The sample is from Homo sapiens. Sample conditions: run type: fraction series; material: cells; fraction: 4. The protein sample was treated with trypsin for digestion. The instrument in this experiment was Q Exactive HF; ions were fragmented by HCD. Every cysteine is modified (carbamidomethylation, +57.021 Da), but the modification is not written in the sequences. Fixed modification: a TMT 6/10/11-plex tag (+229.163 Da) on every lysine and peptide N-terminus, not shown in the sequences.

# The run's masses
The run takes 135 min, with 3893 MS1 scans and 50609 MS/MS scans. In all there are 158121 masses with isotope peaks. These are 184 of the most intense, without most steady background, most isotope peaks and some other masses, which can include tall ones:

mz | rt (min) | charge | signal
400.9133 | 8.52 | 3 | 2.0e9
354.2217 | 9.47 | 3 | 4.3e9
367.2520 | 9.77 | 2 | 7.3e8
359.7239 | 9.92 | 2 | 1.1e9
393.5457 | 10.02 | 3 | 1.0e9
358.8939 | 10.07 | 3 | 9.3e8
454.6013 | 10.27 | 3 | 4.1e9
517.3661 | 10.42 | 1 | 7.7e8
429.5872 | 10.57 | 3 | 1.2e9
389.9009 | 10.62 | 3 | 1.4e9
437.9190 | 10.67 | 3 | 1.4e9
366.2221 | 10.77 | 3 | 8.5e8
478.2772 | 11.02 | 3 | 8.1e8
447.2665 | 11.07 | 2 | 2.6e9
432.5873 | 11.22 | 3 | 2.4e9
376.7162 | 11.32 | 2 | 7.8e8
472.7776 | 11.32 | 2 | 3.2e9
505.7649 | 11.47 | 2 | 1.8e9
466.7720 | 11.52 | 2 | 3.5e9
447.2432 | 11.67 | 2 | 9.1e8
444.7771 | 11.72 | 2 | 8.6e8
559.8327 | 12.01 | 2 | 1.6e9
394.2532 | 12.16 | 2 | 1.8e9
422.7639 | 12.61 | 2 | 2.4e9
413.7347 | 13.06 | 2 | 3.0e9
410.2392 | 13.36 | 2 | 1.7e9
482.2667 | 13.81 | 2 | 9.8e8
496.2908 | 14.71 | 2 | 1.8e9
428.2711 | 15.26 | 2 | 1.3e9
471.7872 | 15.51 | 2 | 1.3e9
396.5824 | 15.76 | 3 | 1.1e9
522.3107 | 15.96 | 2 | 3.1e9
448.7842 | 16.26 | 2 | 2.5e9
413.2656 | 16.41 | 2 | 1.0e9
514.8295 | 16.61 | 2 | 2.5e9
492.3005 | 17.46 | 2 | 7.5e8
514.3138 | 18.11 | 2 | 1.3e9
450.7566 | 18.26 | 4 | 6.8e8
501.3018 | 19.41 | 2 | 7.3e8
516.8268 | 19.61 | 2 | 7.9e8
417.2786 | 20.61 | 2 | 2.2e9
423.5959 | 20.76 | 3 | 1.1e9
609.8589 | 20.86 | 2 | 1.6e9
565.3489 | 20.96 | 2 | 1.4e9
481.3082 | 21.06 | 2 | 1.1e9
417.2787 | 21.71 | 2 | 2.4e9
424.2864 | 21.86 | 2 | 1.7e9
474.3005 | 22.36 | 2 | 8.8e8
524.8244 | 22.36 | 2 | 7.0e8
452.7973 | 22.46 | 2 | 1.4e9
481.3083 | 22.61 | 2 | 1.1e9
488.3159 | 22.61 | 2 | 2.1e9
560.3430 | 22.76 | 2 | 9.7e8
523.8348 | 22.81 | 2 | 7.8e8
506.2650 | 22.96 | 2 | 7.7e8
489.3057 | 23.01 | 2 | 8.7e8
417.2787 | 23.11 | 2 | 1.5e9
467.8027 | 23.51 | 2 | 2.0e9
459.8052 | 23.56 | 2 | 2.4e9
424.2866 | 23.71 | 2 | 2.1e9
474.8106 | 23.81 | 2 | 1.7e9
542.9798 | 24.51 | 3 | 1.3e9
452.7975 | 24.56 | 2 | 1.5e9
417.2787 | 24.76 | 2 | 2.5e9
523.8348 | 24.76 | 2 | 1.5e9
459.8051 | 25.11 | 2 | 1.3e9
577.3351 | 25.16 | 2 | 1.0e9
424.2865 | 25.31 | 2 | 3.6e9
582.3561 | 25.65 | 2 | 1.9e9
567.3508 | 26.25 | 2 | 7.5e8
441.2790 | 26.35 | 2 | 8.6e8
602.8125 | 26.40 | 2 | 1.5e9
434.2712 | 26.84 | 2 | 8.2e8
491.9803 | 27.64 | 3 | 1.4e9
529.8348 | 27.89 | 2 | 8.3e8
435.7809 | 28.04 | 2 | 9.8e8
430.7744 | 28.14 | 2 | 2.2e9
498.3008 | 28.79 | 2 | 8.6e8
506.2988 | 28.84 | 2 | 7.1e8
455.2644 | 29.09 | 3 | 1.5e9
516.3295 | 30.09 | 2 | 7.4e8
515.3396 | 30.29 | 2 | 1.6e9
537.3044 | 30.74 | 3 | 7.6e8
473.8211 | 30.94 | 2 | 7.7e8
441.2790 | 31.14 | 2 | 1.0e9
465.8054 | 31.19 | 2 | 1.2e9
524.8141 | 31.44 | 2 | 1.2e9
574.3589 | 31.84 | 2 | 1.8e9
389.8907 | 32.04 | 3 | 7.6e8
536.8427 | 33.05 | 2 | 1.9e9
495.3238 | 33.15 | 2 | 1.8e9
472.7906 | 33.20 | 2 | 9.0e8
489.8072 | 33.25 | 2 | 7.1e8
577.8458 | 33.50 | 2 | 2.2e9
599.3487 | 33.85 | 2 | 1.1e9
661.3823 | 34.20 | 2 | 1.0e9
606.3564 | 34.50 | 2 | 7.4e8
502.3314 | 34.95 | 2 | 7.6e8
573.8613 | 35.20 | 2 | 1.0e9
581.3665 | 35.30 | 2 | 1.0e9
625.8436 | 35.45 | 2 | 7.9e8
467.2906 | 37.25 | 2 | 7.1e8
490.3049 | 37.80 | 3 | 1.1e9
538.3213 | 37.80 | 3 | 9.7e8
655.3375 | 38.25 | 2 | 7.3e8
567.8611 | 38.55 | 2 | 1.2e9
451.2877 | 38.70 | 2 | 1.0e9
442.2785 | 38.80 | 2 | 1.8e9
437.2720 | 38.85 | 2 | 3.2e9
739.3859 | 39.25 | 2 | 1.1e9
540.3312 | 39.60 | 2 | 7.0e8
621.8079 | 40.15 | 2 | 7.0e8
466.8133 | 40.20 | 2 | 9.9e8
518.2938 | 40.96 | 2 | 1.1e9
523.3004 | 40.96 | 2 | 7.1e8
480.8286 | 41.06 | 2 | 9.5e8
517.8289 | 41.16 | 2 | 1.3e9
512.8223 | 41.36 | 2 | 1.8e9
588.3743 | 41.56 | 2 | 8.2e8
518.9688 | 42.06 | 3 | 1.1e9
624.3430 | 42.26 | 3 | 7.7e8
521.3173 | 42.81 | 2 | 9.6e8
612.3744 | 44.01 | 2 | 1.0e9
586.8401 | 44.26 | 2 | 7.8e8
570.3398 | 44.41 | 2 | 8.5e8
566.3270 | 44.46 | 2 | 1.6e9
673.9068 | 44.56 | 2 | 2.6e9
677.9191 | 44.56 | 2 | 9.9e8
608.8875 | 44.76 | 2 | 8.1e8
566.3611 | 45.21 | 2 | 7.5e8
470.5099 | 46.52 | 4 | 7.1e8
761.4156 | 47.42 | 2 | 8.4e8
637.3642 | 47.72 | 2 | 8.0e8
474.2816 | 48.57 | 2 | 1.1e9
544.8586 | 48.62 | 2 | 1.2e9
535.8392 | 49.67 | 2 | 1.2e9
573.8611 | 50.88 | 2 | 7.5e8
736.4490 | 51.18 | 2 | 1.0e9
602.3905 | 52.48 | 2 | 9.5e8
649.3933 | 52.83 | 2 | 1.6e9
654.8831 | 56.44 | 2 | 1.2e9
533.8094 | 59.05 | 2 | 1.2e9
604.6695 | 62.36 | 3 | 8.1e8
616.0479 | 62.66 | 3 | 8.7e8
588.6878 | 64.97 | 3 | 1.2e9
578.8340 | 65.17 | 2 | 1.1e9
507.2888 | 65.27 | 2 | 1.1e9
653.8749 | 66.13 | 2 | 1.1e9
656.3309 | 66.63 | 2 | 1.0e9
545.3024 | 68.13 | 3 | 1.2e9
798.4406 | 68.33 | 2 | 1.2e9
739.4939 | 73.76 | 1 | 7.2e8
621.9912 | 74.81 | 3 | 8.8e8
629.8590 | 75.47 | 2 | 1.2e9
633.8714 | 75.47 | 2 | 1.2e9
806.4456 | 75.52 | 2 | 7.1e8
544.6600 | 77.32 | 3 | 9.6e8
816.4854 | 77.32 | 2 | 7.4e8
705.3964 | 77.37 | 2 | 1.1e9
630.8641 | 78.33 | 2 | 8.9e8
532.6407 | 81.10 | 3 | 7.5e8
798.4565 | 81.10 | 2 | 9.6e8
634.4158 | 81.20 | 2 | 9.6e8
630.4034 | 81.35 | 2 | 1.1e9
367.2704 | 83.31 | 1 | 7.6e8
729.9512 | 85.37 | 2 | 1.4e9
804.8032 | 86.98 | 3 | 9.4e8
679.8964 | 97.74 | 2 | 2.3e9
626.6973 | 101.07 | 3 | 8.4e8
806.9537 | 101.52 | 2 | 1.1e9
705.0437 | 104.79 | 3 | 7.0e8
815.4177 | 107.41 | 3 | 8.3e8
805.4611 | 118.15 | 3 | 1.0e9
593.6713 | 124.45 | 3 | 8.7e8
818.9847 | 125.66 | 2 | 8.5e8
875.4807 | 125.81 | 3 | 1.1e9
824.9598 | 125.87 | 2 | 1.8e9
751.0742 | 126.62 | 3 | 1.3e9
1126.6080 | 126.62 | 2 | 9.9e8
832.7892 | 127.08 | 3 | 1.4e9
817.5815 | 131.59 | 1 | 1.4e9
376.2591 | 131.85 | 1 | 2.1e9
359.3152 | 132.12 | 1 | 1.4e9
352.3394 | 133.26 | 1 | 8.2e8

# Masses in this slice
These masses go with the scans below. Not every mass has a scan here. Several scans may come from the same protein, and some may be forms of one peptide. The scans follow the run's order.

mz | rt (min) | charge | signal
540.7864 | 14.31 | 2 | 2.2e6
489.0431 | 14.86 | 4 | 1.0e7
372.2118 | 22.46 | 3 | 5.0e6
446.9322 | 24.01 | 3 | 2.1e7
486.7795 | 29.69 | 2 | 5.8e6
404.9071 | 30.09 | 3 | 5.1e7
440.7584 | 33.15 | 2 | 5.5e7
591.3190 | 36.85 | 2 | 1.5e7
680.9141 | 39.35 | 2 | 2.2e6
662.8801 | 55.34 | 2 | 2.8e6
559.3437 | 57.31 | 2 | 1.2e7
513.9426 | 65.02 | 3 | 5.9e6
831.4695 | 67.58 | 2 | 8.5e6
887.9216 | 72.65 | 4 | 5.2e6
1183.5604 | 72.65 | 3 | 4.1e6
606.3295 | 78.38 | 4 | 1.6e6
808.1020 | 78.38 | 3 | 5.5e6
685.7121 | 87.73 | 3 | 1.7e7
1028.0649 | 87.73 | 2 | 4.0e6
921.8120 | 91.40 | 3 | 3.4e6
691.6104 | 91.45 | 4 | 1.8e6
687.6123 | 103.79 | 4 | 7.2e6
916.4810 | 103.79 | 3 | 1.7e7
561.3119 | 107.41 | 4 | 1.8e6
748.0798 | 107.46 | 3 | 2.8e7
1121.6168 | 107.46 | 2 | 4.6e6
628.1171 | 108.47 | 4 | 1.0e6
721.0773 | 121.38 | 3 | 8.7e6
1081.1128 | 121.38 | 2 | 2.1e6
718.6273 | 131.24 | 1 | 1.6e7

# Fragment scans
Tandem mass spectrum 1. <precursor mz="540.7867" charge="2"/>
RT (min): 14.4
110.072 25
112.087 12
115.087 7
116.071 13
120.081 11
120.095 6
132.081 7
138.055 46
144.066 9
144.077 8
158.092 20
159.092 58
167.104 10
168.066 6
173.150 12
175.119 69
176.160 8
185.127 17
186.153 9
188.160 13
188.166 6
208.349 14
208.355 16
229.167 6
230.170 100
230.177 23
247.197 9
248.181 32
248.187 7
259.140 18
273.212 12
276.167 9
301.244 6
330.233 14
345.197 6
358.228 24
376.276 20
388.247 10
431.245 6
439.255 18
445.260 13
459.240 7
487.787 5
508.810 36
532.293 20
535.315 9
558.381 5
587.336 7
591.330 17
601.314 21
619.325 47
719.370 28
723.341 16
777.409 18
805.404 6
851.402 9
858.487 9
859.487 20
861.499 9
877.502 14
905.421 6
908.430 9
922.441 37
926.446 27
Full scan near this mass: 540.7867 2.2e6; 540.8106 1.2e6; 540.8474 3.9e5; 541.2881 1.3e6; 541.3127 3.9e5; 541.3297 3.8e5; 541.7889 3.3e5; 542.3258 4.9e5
Peak assignments: 175.119: y1 +R, 276.167: y2 +T, 723.341: y6, 358.228: b1 +Q, 445.260: b2 +S, 532.293: b3 +S, 619.325: b4 +S, 805.404: b5 +W, 158.092: y1-NH3, 259.140: y2-NH3, 601.314: b4-H2O, 330.233: a1, 591.330: a4, 777.409: a5, 112.087: imm. R-NH3, 159.092: imm. W, 230.170: whole tag
Peptide: QSSSWTR
Estimated probability: 99%

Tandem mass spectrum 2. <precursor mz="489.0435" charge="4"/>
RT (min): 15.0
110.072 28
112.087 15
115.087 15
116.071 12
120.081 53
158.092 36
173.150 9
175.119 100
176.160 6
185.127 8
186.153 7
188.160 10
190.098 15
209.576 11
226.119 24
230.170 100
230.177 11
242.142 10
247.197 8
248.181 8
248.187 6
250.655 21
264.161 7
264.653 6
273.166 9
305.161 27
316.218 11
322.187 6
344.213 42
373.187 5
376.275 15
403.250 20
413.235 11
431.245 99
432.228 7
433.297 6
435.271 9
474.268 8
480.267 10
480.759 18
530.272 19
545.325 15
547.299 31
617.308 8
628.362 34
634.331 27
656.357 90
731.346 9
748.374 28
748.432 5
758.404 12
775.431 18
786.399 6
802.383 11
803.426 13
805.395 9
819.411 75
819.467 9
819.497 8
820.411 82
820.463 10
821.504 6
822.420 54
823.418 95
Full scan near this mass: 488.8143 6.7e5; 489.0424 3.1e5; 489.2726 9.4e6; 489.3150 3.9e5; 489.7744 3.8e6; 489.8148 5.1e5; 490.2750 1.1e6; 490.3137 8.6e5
Peak assignments: nothing assigned
Peptide: no confident match

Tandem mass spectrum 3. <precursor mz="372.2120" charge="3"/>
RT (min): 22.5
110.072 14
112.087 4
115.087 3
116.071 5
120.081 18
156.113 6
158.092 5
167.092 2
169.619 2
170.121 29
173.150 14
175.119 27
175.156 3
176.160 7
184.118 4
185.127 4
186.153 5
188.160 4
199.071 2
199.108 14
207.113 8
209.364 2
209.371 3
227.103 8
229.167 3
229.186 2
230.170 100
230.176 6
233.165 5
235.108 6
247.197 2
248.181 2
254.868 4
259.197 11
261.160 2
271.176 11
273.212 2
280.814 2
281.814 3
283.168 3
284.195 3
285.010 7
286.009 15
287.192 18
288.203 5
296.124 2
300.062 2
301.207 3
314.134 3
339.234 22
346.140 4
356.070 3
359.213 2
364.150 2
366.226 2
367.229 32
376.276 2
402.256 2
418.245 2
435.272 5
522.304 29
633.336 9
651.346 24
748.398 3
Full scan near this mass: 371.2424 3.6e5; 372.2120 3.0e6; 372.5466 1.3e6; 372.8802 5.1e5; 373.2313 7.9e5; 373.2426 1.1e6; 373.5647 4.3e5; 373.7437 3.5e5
Peak assignments: 175.119: y1 +R, 288.203: y2 +I, 435.272: y3 +F, 522.304: y4 +S, 651.346: y5 +E, 748.398: y6 +P, 367.229: b1 +H, 184.118: b1^2, 158.092: y1-NH3, 271.176: y2-NH3, 418.245: y3-NH3, 633.336: y5-H2O, 339.234: a1, 296.124: int. PES-H2O, 314.134: int. PES, 346.140: int. ESF-H2O, 364.150: int. ESF, 110.072: imm. H, 112.087: imm. R-NH3, 120.081: imm. F, 230.170: whole tag
Peptide: HPESFIR
Estimated probability: 99%

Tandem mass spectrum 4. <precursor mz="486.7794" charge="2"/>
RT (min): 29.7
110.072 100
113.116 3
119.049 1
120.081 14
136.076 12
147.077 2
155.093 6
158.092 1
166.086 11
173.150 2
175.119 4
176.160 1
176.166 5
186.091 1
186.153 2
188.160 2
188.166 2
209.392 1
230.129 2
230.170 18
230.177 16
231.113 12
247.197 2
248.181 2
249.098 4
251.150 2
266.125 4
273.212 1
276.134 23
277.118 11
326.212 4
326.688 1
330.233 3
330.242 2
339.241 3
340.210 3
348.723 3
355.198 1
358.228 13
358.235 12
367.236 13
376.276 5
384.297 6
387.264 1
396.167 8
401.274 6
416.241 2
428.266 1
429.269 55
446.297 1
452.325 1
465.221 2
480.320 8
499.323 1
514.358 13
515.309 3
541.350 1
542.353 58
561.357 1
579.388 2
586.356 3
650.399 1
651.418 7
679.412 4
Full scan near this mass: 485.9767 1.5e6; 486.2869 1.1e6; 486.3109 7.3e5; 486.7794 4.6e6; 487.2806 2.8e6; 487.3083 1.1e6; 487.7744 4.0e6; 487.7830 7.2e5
Peak assignments: nothing assigned
Peptide: no reliable match

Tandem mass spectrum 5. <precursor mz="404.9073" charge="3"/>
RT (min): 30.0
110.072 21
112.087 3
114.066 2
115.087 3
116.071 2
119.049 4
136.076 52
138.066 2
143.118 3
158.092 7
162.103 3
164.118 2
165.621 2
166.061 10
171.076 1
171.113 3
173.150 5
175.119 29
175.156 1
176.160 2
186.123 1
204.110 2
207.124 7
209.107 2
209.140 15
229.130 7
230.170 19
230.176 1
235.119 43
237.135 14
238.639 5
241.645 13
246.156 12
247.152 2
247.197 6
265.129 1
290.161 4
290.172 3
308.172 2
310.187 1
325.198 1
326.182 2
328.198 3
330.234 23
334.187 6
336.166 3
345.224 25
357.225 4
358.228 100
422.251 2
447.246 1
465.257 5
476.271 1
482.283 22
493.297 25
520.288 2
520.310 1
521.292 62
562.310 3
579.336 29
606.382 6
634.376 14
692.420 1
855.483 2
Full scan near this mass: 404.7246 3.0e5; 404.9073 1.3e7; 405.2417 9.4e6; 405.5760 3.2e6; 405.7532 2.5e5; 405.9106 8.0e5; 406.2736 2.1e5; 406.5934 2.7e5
Peak assignments: 175.119: y1 +R, 246.156: y2 +A, 345.224: y3 +V, 482.283: y4 +H, 241.645: y4^2, 579.336: y5 +P, 290.172: y5^2, 692.420: y6 +L, 855.483: y7 +Y, 358.228: b1 +Q, 521.292: b2 +Y, 634.376: b3 +L, 158.092: y1-NH3, 229.130: y2-NH3, 328.198: y3-NH3, 465.257: y4-NH3, 562.310: y5-NH3, 330.234: a1, 493.297: a2, 606.382: a3, 143.118: int. VA-CO, 171.113: int. VA, 207.124: int. PH-CO, 209.140: int. HV-CO, 235.119: int. PH, 237.135: int. HV, 308.172: int. HVA, 334.187: int. PHV, 110.072: imm. H, 112.087: imm. R-NH3, 136.076: imm. Y, 230.170: whole tag
Peptide: QYLPHVAR
Estimated probability: 99%

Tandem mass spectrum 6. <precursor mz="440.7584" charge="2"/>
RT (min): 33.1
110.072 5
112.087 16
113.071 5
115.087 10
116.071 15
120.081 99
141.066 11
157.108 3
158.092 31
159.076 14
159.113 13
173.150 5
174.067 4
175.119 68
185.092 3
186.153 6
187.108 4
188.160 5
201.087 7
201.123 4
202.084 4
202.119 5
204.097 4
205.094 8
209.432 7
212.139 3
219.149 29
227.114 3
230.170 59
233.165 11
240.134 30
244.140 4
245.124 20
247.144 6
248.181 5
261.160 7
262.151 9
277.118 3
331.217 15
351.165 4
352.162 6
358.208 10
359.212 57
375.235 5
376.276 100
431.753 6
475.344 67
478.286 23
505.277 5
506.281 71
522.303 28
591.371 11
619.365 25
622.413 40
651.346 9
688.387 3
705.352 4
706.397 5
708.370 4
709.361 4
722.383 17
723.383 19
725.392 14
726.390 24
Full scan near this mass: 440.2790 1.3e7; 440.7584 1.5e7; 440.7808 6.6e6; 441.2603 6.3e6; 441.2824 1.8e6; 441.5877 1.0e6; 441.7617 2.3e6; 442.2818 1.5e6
Peak assignments: nothing assigned
Peptide: no peptide assigned

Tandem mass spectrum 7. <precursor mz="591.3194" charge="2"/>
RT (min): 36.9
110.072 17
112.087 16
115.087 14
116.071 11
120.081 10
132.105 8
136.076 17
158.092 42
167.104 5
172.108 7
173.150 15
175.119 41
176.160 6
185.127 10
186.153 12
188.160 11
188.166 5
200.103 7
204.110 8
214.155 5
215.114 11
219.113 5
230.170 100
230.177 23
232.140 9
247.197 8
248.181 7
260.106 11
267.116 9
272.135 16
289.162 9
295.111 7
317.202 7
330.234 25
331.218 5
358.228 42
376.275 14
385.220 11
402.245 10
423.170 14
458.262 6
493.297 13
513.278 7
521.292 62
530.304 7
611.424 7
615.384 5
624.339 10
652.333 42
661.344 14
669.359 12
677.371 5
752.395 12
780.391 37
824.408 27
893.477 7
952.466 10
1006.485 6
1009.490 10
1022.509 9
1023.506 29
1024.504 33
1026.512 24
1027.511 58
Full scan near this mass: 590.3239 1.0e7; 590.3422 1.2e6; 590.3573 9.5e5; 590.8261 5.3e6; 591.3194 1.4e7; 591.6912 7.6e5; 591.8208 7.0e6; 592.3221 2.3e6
Peak assignments: 175.119: y1 +R, 232.140: y2 +G, 289.162: y3 +G, 402.245: y4 +L, 530.304: y5 +Q, 661.344: y6 +M, 824.408: y7 +Y, 358.228: b1 +Q, 521.292: b2 +Y, 652.333: b3 +M, 780.391: b4 +Q, 893.477: b5 +L, 158.092: y1-NH3, 215.114: y2-NH3, 272.135: y3-NH3, 385.220: y4-NH3, 513.278: y5-NH3, 330.234: a1, 493.297: a2, 624.339: a3, 752.395: a4, 260.106: int. MQ, 267.116: int. YM-CO, 295.111: int. YM, 423.170: int. YMQ, 112.087: imm. R-NH3, 136.076: imm. Y, 230.170: whole tag
Peptide: QYMQLGGR
Estimated probability: 99%

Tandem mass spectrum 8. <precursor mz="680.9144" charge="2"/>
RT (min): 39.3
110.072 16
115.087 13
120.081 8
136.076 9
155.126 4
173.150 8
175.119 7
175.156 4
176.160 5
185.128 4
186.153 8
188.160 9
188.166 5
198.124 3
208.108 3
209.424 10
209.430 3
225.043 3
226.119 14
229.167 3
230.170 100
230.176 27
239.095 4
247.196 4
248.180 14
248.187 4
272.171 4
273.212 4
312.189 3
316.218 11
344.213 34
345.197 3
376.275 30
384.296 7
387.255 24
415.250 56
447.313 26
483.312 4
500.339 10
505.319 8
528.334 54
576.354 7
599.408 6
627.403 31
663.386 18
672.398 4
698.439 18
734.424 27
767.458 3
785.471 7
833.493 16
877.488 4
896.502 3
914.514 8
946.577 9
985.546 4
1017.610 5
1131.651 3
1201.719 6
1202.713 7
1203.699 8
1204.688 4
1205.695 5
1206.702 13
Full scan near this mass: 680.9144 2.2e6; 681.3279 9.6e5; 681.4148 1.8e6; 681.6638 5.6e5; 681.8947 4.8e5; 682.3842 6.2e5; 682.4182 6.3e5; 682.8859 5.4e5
Peak assignments: 376.275: y1 +K, 447.313: y2 +A, 576.354: y3 +E, 663.386: y4 +S, 734.424: y5 +A, 833.493: y6 +V, 946.577: y7 +L, 1017.610: y8 +A, 344.213: b1 +N, 415.250: b2 +A, 528.334: b3 +L, 627.403: b4 +V, 698.439: b5 +A, 785.471: b6 +S, 914.514: b7 +E, 985.546: b8 +A, 767.458: b6-H2O, 896.502: b7-H2O, 316.218: a1, 387.255: a2, 500.339: a3, 599.408: a4, 672.398: parent-NH3^2, 185.128: int. AL, 230.170: whole tag
Peptide: NALVASEAK
Estimated probability: 99%

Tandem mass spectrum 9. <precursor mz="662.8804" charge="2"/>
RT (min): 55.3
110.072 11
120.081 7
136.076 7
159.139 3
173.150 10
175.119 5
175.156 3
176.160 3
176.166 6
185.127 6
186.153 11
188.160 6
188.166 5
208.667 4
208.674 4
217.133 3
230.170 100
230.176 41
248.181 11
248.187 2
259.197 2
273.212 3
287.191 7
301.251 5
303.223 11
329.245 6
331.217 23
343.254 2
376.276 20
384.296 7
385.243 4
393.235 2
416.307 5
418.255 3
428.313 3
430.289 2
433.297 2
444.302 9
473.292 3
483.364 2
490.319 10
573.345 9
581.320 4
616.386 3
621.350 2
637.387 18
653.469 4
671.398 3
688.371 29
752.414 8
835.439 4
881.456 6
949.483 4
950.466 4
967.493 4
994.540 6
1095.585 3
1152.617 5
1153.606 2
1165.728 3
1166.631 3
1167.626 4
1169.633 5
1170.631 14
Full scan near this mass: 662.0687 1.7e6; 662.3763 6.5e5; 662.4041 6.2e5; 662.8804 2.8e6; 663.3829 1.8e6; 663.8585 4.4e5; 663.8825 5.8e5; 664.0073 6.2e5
Peak assignments: 376.276: y1 +K, 490.319: y2 +N, 637.387: y3 +F, 752.414: y4 +D, 881.456: y5 +E, 994.540: y6 +I, 331.217: b1 +T, 444.302: b2 +I, 573.345: b3 +E, 688.371: b4 +D, 835.439: b5 +F, 949.483: b6 +N, 473.292: y2-NH3, 303.223: a1, 416.307: a2, 120.081: imm. F, 230.170: whole tag
Peptide: TIEDFNK
Estimated probability: 99%

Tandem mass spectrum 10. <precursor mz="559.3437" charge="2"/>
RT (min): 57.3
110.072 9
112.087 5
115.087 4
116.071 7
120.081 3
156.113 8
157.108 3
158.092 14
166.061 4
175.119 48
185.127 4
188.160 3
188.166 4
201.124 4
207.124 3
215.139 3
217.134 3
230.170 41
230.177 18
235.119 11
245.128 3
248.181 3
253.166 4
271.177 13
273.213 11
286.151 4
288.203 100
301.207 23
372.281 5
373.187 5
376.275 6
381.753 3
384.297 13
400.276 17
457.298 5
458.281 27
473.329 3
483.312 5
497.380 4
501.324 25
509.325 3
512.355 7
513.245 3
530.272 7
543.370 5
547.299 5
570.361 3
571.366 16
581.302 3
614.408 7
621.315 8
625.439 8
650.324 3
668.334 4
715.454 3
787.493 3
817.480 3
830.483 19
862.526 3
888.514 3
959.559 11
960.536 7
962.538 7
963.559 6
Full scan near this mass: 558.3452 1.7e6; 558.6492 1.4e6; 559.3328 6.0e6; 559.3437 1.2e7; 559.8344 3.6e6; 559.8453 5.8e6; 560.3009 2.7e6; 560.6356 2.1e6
Peak assignments: 175.119: y1 +R, 288.203: y2 +L, 817.480: y7, 301.207: b1 +A, 400.276: b2 +V, 501.324: b3 +T, 614.408: b4 +I, 715.454: b5 +T, 830.483: b6 +D, 157.108: y1-H2O, 158.092: y1-NH3, 271.177: y2-NH3, 483.312: b3-H2O, 273.213: a1, 372.281: a2, 473.329: a3, 201.124: int. VT, 215.139: int. TI, 112.087: imm. R-NH3, 230.170: whole tag
Peptide: AVTITDLR
Estimated probability: 99%

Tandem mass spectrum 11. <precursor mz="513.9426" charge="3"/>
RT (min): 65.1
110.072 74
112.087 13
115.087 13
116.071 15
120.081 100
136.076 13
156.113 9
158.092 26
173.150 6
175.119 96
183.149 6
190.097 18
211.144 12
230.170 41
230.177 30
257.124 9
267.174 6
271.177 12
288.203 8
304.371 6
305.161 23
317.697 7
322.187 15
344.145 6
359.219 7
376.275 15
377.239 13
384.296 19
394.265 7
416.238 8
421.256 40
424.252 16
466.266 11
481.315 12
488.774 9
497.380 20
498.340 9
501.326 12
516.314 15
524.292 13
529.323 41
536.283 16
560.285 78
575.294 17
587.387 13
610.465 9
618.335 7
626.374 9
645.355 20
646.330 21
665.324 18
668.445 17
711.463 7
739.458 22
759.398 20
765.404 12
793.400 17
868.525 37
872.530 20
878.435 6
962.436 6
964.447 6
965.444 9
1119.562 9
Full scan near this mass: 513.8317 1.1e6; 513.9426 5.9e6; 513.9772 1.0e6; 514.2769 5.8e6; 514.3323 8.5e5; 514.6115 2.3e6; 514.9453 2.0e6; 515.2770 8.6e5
Peak assignments: 175.119: y1 +R, 322.187: y2 +F, 421.256: y3 +V, 536.283: y4 +D, 665.324: y5 +E, 878.435: y7 +NV, 377.239: b1 +F, 267.174: b2^2 +R, 1119.562: b7, 560.285: b7^2, 158.092: y1-NH3, 305.161: y2-NH3, 516.314: b2-NH3, 645.355: b3-NH3, 759.398: b4-NH3, 344.145: int. VED, 112.087: imm. R-NH3, 120.081: imm. F, 230.170: whole tag
Peptide: FRENVEDVFR
Estimated probability: 99%

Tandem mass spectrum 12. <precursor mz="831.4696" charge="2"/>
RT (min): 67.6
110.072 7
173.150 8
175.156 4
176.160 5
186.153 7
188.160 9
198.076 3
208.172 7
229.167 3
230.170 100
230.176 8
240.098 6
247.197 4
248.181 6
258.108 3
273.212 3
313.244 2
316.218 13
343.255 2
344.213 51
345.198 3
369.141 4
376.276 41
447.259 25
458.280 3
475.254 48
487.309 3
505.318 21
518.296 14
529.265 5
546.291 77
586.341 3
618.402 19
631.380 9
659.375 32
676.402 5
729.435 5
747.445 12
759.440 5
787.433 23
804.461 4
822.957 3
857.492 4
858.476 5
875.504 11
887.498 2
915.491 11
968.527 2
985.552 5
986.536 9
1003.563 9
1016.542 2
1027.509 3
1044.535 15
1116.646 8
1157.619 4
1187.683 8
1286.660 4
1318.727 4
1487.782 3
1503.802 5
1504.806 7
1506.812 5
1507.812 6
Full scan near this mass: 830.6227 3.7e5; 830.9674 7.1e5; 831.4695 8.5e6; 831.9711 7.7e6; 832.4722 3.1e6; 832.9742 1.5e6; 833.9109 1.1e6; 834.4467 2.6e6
Peak assignments: 376.276: y1 +K, 505.318: y2 +E, 618.402: y3 +L, 747.445: y4 +E, 875.504: y5 +Q, 1003.563: y6 +Q, 1116.646: y7 +I, 1187.683: y8 +A, 1318.727: y9 +M, 344.213: b1 +N, 475.254: b2 +M, 546.291: b3 +A, 659.375: b4 +I, 787.433: b5 +Q, 915.491: b6 +Q, 1044.535: b7 +E, 1157.619: b8 +L, 1286.660: b9 +E, 487.309: y2-H2O, 729.435: y4-H2O, 857.492: y5-H2O, 858.476: y5-NH3, 985.552: y6-H2O, 986.536: y6-NH3, 529.265: b3-NH3, 1027.509: b7-NH3, 316.218: a1, 447.259: a2, 518.296: a3, 631.380: a4, 759.440: a5, 887.498: a6, 1016.542: a7, 822.957: parent-NH3^2, 240.098: int. QE-H2O, 258.108: int. QE, 230.170: whole tag
Peptide: NMAIQQELEK
Estimated probability: 99%

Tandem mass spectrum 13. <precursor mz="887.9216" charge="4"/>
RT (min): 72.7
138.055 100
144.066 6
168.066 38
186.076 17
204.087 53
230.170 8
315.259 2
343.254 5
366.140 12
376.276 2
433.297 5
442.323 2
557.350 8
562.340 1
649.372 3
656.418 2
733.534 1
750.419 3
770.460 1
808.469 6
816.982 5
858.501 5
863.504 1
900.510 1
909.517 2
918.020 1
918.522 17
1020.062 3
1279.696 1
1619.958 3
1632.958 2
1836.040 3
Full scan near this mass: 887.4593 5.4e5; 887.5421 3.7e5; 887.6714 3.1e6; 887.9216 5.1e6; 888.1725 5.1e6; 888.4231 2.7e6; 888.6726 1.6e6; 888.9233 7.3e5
Peak assignments: 376.276: y1 +K, 433.297: y2 +G, 562.340: y3 +E, 649.372: y4 +S, 750.419: y5 +T, 863.504: y6 +L, 343.254: b1 +I, 442.323: b2 +V, 557.350: b3 +D, 656.418: b4 +V, 770.460: b5 +N, 315.259: a1, 138.055: HexNAc fragment oxonium, 144.066: HexNAc fragment oxonium, 168.066: HexNAc-2H2O oxonium, 186.076: HexNAc-H2O oxonium, 204.087: HexNAc oxonium, 366.140: HexHexNAc oxonium, 816.982: Y0^2, 918.522: Y1^2, 1020.062: Y2^2, 1632.958: Y0, 1836.040: Y1, 230.170: whole tag
Peptide: IVDVNLTSEGK carrying about 1915 Da of N-glycan of unsettled composition, taking the precursor as the M+1 isotope peak
Estimated probability: 90%

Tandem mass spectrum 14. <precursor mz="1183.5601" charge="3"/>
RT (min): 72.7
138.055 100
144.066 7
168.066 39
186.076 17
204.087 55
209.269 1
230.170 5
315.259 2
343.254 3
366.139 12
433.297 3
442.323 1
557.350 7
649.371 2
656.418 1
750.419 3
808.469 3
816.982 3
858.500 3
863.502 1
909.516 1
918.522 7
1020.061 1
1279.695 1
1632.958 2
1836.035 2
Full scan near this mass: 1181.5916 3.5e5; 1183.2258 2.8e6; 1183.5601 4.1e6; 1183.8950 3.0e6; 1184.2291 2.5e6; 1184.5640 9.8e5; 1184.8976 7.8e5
Peak assignments: 433.297: y2 +GK, 649.371: y4 +SE, 750.419: y5 +T, 863.502: y6 +L, 343.254: b1 +I, 442.323: b2 +V, 557.350: b3 +D, 656.418: b4 +V, 315.259: a1, 138.055: HexNAc fragment oxonium, 144.066: HexNAc fragment oxonium, 168.066: HexNAc-2H2O oxonium, 186.076: HexNAc-H2O oxonium, 204.087: HexNAc oxonium, 366.139: HexHexNAc oxonium, 816.982: Y0^2, 918.522: Y1^2, 1020.061: Y2^2, 1632.958: Y0, 1836.035: Y1, 230.170: whole tag
Peptide: IVDVNLTSEGK plus an N-glycan near 1915 Da; its composition is open, taking the precursor as the M+1 isotope peak
Estimated probability: 90%

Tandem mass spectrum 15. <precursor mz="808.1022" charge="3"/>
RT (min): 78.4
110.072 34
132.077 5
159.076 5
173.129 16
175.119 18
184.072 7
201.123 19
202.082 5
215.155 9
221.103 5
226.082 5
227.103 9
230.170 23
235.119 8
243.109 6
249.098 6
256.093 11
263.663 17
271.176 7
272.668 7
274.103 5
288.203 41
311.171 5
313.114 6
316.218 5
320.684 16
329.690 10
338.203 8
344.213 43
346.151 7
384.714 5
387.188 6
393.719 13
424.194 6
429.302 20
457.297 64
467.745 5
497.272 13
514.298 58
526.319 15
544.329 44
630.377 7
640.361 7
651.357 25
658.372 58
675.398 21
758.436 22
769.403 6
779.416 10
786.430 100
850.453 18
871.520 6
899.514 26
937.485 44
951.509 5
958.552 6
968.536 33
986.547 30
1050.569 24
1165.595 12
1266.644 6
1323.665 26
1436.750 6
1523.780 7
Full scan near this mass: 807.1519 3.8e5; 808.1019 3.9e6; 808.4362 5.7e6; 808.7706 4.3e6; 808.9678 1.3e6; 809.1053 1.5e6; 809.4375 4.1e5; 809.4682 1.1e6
Peak assignments: 175.119: y1 +R, 288.203: y2 +L, 514.298: y4 +PE, 651.357: y5 +H, 779.416: y6 +Q, 850.453: y7 +A, 937.485: y8 +S, 1050.569: y9 +I, 1165.595: y10 +D, 1266.644: y11 +T, 1323.665: y12 +G, 1436.750: y13 +I, 1523.780: y14 +S, 344.213: b1 +N, 457.297: b2 +I, 544.329: b3 +S, 658.372: b4 +N, 786.430: b5 +Q, 899.514: b6 +L, 986.547: b7 +S, 271.176: y2-NH3, 497.272: y4-NH3, 526.319: b3-H2O, 640.361: b4-H2O, 769.403: b5-NH3, 968.536: b7-H2O, 316.218: a1, 429.302: a2, 630.377: a4, 758.436: a5, 871.520: a6, 958.552: a7, 159.076: int. GT, 173.129: int. IS-CO, 184.072: int. SN-H2O, 201.123: int. IS, 202.082: int. SN, 227.103: int. PE, 235.119: int. HP, 243.109: int. NQ, 256.093: int. GTD-H2O, 274.103: int. GTD, 387.188: int. IGTD, 424.194: int. SAQH, 110.072: imm. H, 230.170: whole tag
Peptide: NISNQLSIGTDISAQHPELR
Estimated probability: 99%

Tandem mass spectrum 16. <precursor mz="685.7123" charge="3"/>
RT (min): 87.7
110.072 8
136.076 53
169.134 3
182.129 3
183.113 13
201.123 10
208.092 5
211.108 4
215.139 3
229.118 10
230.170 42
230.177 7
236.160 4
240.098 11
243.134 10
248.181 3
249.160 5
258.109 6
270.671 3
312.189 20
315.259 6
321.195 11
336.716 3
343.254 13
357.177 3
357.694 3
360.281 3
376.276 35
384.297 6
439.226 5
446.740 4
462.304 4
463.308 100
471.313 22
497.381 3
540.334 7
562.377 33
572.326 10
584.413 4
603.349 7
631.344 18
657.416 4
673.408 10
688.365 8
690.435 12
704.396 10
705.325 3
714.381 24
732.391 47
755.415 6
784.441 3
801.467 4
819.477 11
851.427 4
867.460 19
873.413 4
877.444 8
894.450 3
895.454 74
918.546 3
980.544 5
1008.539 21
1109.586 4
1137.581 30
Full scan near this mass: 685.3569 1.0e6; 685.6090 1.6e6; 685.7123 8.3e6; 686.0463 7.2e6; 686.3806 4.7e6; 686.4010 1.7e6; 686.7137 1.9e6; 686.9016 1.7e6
Peak assignments: 376.276: y1 +K, 463.308: y2 +S, 562.377: y3 +V, 690.435: y4 +Q, 819.477: y5 +E, 918.546: y6 +V, 343.254: b1 +L, 471.313: b2 +Q, 631.344: b3 +C, 732.391: b4 +T, 895.454: b5 +Y, 1008.539: b6 +I, 1137.581: b7 +E, 673.408: y4-NH3, 336.716: y4-H2O^2, 801.467: y5-H2O, 572.326: y8-NH3^2, 714.381: b4-H2O, 877.444: b5-H2O, 315.259: a1, 603.349: a3, 704.396: a4, 867.460: a5, 980.544: a6, 1109.586: a7, 201.123: int. EV-CO, 211.108: int. EV-H2O, 215.139: int. IE-CO, 229.118: int. EV, 240.098: int. EQ-H2O, 243.134: int. IE, 258.109: int. EQ, 357.177: int. VEQ, 136.076: imm. Y, 230.170: whole tag
Peptide: LQCTYIEVEQVSK
Estimated probability: 99%

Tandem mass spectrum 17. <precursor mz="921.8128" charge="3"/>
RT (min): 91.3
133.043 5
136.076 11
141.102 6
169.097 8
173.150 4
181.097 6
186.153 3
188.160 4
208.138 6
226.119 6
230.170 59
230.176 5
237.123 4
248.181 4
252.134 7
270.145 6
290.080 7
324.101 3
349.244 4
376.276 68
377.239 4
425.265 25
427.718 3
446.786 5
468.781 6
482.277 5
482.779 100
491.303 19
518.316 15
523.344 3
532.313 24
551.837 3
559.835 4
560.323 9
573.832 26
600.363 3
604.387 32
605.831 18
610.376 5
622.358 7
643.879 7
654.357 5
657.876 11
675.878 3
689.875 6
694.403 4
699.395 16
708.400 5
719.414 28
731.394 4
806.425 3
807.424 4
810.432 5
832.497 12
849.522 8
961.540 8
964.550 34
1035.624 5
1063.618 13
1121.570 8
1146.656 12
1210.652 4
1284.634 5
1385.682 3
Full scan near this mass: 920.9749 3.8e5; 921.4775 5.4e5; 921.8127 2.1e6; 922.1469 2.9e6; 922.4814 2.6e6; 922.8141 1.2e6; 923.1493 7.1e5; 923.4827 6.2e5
Peak assignments: 376.276: y1 +K, 491.303: y2 +D, 604.387: y3 +L, 719.414: y4 +D, 832.497: y5 +I, 961.540: y6 +E, 1121.570: y7 +C, 1284.634: y8 +Y, 1385.682: y9 +T, 377.239: b1 +F, 849.522: b3 +KD, 425.265: b3^2, 964.550: b4 +D, 482.779: b4^2, 1063.618: b5 +V, 532.313: b5^2, 1210.652: b6 +M[+15.9949], 605.831: b6^2, 654.357: b7^2 +P, 689.875: b8^2 +A, 1146.656: b6-CH4SO, 731.394: b9-H2O^2, 349.244: a1, 1035.624: a5, 141.102: int. PA-CO, 169.097: int. PA, 252.134: int. PAT-H2O, 270.145: int. PAT, 290.080: int. CE, 324.101: int. YC, 133.043: imm. C(cam), 136.076: imm. Y, 230.170: whole tag
Peptide: FKDDVM[+15.9949]PATYCEIDLDK
Estimated probability: 99%

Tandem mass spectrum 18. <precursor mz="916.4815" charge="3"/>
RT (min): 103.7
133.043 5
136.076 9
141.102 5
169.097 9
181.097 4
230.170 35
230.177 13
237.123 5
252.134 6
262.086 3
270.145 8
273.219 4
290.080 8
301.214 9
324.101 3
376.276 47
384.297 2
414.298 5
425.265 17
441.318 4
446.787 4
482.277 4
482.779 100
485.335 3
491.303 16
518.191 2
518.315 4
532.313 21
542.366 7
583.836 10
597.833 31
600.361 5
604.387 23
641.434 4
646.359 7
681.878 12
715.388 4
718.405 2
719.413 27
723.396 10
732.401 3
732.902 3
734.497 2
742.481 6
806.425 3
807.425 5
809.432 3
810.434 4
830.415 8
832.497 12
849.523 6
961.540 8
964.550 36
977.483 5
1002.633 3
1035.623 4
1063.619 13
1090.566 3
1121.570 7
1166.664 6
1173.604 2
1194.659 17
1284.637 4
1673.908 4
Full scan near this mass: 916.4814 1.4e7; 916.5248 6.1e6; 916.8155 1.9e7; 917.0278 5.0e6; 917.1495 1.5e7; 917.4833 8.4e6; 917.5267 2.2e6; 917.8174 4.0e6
Relative to scan 17, this peptide measures about 15.99 Da lighter. The peaks in common include that scan's y1, y2, y3, y4, y5, y6, y7 and y8. Moved by the same mass, divided by the ion's charge: that scan's b6 to 1194.659, b6^2 to 597.833, b7^2 to 646.359, b8^2 to 681.878.
Peak assignments: 376.276: y1 +K, 491.303: y2 +D, 604.387: y3 +L, 719.413: y4 +D, 832.497: y5 +I, 961.540: y6 +E, 1121.570: y7 +C, 1284.637: y8 +Y, 734.497: b2 +FK, 849.523: b3 +D, 425.265: b3^2, 964.550: b4 +D, 482.779: b4^2, 1063.619: b5 +V, 532.313: b5^2, 1194.659: b6 +M, 597.833: b6^2, 646.359: b7^2 +P, 681.878: b8^2 +A, 732.401: b9^2 +T, 723.396: b9-H2O^2, 1035.623: a5, 1166.664: a6, 141.102: int. PA-CO, 169.097: int. PA, 252.134: int. PAT-H2O, 262.086: int. CE-CO, 270.145: int. PAT, 290.080: int. CE, 324.101: int. YC, 518.191: int. CEID, 133.043: imm. C(cam), 136.076: imm. Y, 230.170: whole tag, 732.902: b9^2 13C
Peptide: FKDDVMPATYCEIDLDK
Estimated probability: 99%

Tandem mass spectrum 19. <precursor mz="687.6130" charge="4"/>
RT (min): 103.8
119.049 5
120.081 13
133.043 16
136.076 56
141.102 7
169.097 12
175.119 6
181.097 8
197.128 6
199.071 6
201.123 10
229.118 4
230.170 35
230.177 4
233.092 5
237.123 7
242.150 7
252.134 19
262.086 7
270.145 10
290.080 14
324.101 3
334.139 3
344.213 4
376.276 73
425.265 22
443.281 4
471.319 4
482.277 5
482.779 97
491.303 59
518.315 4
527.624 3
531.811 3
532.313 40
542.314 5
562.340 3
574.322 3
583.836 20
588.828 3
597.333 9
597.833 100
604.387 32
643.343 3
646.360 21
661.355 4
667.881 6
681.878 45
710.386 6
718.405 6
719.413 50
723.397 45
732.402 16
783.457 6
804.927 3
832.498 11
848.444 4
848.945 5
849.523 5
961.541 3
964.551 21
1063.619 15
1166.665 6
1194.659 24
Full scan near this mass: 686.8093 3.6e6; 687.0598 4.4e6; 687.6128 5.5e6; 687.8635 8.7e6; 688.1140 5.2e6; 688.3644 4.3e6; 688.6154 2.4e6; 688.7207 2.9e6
Same neutral mass as scan 18, in a different charge state and at about the same time. Recurring here: scan 18's b8^2, b9^2, y1, y2, y3, y4, y5 and y6.
Peak assignments: 376.276: y1 +K, 491.303: y2 +D, 604.387: y3 +L, 719.413: y4 +D, 832.498: y5 +I, 961.541: y6 +E, 849.523: b3 +FKD, 425.265: b3^2, 964.551: b4 +D, 482.779: b4^2, 1063.619: b5 +V, 532.313: b5^2, 1194.659: b6 +M, 597.833: b6^2, 646.360: b7^2 +P, 681.878: b8^2 +A, 732.402: b9^2 +T, 588.828: b6-H2O^2, 723.397: b9-H2O^2, 804.927: b10-H2O^2, 1166.665: a6, 141.102: int. PA-CO, 169.097: int. PA, 201.123: int. ID-CO, 229.118: int. ID, 252.134: int. PAT-H2O, 262.086: int. CE-CO, 270.145: int. PAT, 290.080: int. CE, 324.101: int. YC, 120.081: imm. F, 133.043: imm. C(cam), 136.076: imm. Y, 230.170: whole tag
Peptide: FKDDVMPATYCEIDLDK
Estimated probability: 99%

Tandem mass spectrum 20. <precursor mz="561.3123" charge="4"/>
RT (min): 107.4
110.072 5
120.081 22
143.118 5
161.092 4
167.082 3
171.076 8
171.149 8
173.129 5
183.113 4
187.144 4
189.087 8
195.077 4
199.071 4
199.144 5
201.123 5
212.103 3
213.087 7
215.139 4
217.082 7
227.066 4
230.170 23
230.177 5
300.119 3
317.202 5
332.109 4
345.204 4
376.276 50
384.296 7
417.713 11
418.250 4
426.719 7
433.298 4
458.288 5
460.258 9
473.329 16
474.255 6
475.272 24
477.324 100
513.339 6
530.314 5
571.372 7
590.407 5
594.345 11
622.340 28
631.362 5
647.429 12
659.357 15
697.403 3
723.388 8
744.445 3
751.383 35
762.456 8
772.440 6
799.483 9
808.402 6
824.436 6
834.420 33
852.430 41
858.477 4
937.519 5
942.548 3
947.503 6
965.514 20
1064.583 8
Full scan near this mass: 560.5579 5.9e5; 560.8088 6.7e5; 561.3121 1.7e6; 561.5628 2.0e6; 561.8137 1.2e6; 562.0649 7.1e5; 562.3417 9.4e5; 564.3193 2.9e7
Peak assignments: 376.276: y1 +K, 477.324: y2 +T, 590.407: y3 +I, 647.429: y4 +G, 762.456: y5 +D, 317.202: b1 +S, 418.250: b2 +T, 475.272: b3 +G, 622.340: b4 +F, 751.383: b5 +E, 852.430: b6 +T, 965.514: b7 +L, 1064.583: b8 +V, 744.445: y5-H2O, 834.420: b6-H2O, 947.503: b7-H2O, 594.345: a4, 723.388: a5, 824.436: a6, 937.519: a7, 161.092: int. TS-CO, 171.076: int. TS-H2O, 171.149: int. VV-CO, 173.129: int. VT-CO, 183.113: int. VT-H2O, 187.144: int. TL-CO, 189.087: int. TS, 199.071: int. SE-H2O, 199.144: int. VV, 201.123: int. VT, 215.139: int. TL, 217.082: int. SE, 332.109: int. SED, 120.081: imm. F, 230.170: whole tag
Peptide: STGFETLVVTSEDGITK
Estimated probability: 99%

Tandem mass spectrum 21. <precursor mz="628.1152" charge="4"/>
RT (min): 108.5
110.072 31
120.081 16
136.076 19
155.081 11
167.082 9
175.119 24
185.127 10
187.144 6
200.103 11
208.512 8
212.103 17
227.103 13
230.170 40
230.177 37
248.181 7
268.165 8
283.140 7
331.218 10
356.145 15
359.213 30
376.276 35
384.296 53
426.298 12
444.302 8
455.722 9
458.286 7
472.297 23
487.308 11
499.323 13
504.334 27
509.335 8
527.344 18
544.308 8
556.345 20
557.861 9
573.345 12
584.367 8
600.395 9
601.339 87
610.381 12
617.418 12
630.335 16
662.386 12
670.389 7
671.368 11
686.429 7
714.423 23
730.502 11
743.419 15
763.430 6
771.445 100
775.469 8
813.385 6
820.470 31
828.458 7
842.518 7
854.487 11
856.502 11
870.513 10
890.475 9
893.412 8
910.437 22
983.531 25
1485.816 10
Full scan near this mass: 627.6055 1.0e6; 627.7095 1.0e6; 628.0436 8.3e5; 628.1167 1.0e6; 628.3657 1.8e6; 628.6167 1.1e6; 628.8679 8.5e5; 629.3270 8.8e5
Peak assignments: 376.276: y1 +K, 504.334: y2 +Q, 617.418: y3 +L, 730.502: y4 +I, 557.861: y7^2 +RLD, 820.470: y12^2, 359.213: b1 +E, 472.297: b2 +I, 601.339: b3 +E, 714.423: b4 +I, 771.445: b5 +G, 870.513: b6 +V, 890.475: b14^2, 487.308: y2-NH3, 600.395: y3-NH3, 763.430: y11-NH3^2, 331.218: a1, 444.302: a2, 573.345: a3, 686.429: a4, 842.518: a6, 200.103: int. AQ, 212.103: int. PN, 283.140: int. PNA, 230.170: whole tag
Peptide: EIEIGVPNAQDRLDILQK
Estimated probability: 99%

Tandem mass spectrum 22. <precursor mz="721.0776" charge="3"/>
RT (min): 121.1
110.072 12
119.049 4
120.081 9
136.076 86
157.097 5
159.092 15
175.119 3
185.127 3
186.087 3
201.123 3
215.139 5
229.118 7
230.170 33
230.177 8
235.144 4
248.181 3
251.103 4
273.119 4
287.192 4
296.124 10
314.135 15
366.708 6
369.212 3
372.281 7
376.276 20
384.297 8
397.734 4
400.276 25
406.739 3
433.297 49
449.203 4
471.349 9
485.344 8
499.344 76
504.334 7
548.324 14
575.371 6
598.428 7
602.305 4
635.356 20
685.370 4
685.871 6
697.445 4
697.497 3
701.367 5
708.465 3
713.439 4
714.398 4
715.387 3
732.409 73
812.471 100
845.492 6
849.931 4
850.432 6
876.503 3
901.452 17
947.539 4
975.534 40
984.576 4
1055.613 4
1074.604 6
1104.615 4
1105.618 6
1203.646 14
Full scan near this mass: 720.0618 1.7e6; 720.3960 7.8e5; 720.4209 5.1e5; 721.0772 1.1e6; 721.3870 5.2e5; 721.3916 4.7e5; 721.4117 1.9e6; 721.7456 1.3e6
Peak assignments: 376.276: y1 +K, 433.297: y2 +G, 548.324: y3 +D, 635.356: y4 +S, 732.409: y5 +P, 366.708: y5^2, 845.492: y6 +L, 287.192: b1 +G, 400.276: b2 +L, 499.344: b3 +V, 697.445: b5 +PT, 812.471: b6 +D, 975.534: b7 +Y, 1074.604: b8 +V, 1203.646: b9 +E, 714.398: y5-H2O, 372.281: a2, 471.349: a3, 947.539: a7, 201.123: int. VE-CO, 229.118: int. VE, 296.124: int. PTD-H2O, 314.135: int. PTD, 136.076: imm. Y, 230.170: whole tag
Peptide: GLVPTDYVEILPSDGK
Estimated probability: 99%

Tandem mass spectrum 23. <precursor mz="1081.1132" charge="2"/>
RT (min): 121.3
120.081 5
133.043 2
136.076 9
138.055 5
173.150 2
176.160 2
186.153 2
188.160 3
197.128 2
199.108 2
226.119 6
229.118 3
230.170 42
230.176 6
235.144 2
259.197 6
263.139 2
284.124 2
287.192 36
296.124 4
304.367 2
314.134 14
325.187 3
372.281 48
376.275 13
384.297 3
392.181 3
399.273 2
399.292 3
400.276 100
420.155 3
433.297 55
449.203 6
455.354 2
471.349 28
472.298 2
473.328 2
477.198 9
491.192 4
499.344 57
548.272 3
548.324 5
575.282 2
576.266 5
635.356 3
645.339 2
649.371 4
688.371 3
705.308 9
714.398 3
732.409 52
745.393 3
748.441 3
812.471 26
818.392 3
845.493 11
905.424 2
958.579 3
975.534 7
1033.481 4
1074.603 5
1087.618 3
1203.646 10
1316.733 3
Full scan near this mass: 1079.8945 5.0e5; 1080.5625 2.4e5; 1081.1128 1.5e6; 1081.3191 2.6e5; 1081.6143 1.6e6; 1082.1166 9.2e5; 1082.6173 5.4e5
Same neutral mass as scan 22, in a different charge state and at about the same time. Shared peaks include scan 22's b8, b9, y1, y2, y3, y4, y5 and y6.
Peak assignments: 376.275: y1 +K, 433.297: y2 +G, 548.324: y3 +D, 635.356: y4 +S, 732.409: y5 +P, 845.493: y6 +L, 958.579: y7 +I, 1087.618: y8 +E, 287.192: b1 +G, 400.276: b2 +L, 499.344: b3 +V, 812.471: b6 +PTD, 975.534: b7 +Y, 1074.603: b8 +V, 1203.646: b9 +E, 1316.733: b10 +I, 714.398: y5-H2O, 259.197: a1, 372.281: a2, 471.349: a3, 197.128: int. VP, 199.108: int. PT, 229.118: int. VE, 235.144: int. YV-CO, 263.139: int. YV, 296.124: int. PTD-H2O, 314.134: int. PTD, 392.181: int. YVE, 477.198: int. PTDY, 576.266: int. PTDYV, 705.308: int. PTDYVE, 136.076: imm. Y, 230.170: whole tag
Peptide: GLVPTDYVEILPSDGK
Estimated probability: 99%

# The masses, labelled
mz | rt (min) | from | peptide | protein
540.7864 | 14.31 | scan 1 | QSSSWTR | BAD
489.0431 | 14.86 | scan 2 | no label | -
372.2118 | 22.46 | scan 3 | HPESFIR | AFG2A
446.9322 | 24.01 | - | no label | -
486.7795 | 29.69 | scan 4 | no label | -
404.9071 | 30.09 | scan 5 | QYLPHVAR | SURF4
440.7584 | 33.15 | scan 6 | no label | -
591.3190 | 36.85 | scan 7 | QYMQLGGR | SURF4
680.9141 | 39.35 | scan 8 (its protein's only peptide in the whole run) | NALVASEAK | GIT2 (rests on one peptide)
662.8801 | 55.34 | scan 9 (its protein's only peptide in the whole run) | TIEDFNK | PHF23 (rests on one peptide)
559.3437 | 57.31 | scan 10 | AVTITDLR | STAMBP
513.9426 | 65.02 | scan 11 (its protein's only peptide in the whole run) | FRENVEDVFR | RHOF (rests on one peptide)
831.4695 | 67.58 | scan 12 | NMAIQQELEK | STAMBP
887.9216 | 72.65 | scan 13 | IVDVNLTSEGK with an N-glycan of about 1915 Da, composition not settled, taking the precursor as the M+1 isotope peak | TM9SF3
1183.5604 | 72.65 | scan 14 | IVDVNLTSEGK carrying about 1915 Da of N-glycan of unsettled composition, taking the precursor as the M+1 isotope peak | TM9SF3
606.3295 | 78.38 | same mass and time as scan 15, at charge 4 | NISNQLSIGTDISAQHPELR | SCRN2
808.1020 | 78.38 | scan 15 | NISNQLSIGTDISAQHPELR | SCRN2
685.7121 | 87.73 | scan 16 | LQCTYIEVEQVSK | SCRN2
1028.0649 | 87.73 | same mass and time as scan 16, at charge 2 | LQCTYIEVEQVSK | SCRN2
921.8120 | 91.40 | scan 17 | FKDDVM[+15.9949]PATYCEIDLDK | TM9SF3
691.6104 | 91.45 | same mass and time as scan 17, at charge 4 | FKDDVM[+15.9949]PATYCEIDLDK | TM9SF3
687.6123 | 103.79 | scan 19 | FKDDVMPATYCEIDLDK | TM9SF3
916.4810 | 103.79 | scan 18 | FKDDVMPATYCEIDLDK | TM9SF3
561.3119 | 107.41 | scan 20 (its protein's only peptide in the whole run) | STGFETLVVTSEDGITK | ECI2 (rests on one peptide)
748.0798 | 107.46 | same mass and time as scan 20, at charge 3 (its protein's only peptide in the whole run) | STGFETLVVTSEDGITK | ECI2 (rests on one peptide)
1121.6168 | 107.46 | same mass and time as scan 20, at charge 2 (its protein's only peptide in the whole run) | STGFETLVVTSEDGITK | ECI2 (rests on one peptide)
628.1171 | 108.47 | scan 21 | EIEIGVPNAQDRLDILQK | AFG2A
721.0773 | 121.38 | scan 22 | GLVPTDYVEILPSDGK | SNX9
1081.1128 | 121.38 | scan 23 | GLVPTDYVEILPSDGK | SNX9
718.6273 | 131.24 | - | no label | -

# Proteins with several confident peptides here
- Scans 3 and 21: 2 peptides of ATPase family gene 2 protein homolog A (AFG2A, Q8NB90). These scans cover residues 518-535 and 649-655 of its 893 residues.
- Scans 5 and 7: 2 peptides of Surfeit locus protein 4 (SURF4, O15260). These scans cover residues 23-30 and 155-162 of its 269 residues.
- Scans 10 and 12: 2 peptides of STAM-binding protein (STAMBP, O95630). These scans cover residues 135-144 and 417-424 of its 424 residues.
- Scans 13, 14, 17, 18 and 19: 2 peptides of Transmembrane 9 superfamily member 3 (TM9SF3, Q9HD45). These scans cover residues 98-114 and 170-180 of its 589 residues.
- Scans 15 and 16: 2 peptides of Secernin-2 (SCRN2, Q96FV2). These scans cover residues 57-69 and 190-209 of its 425 residues.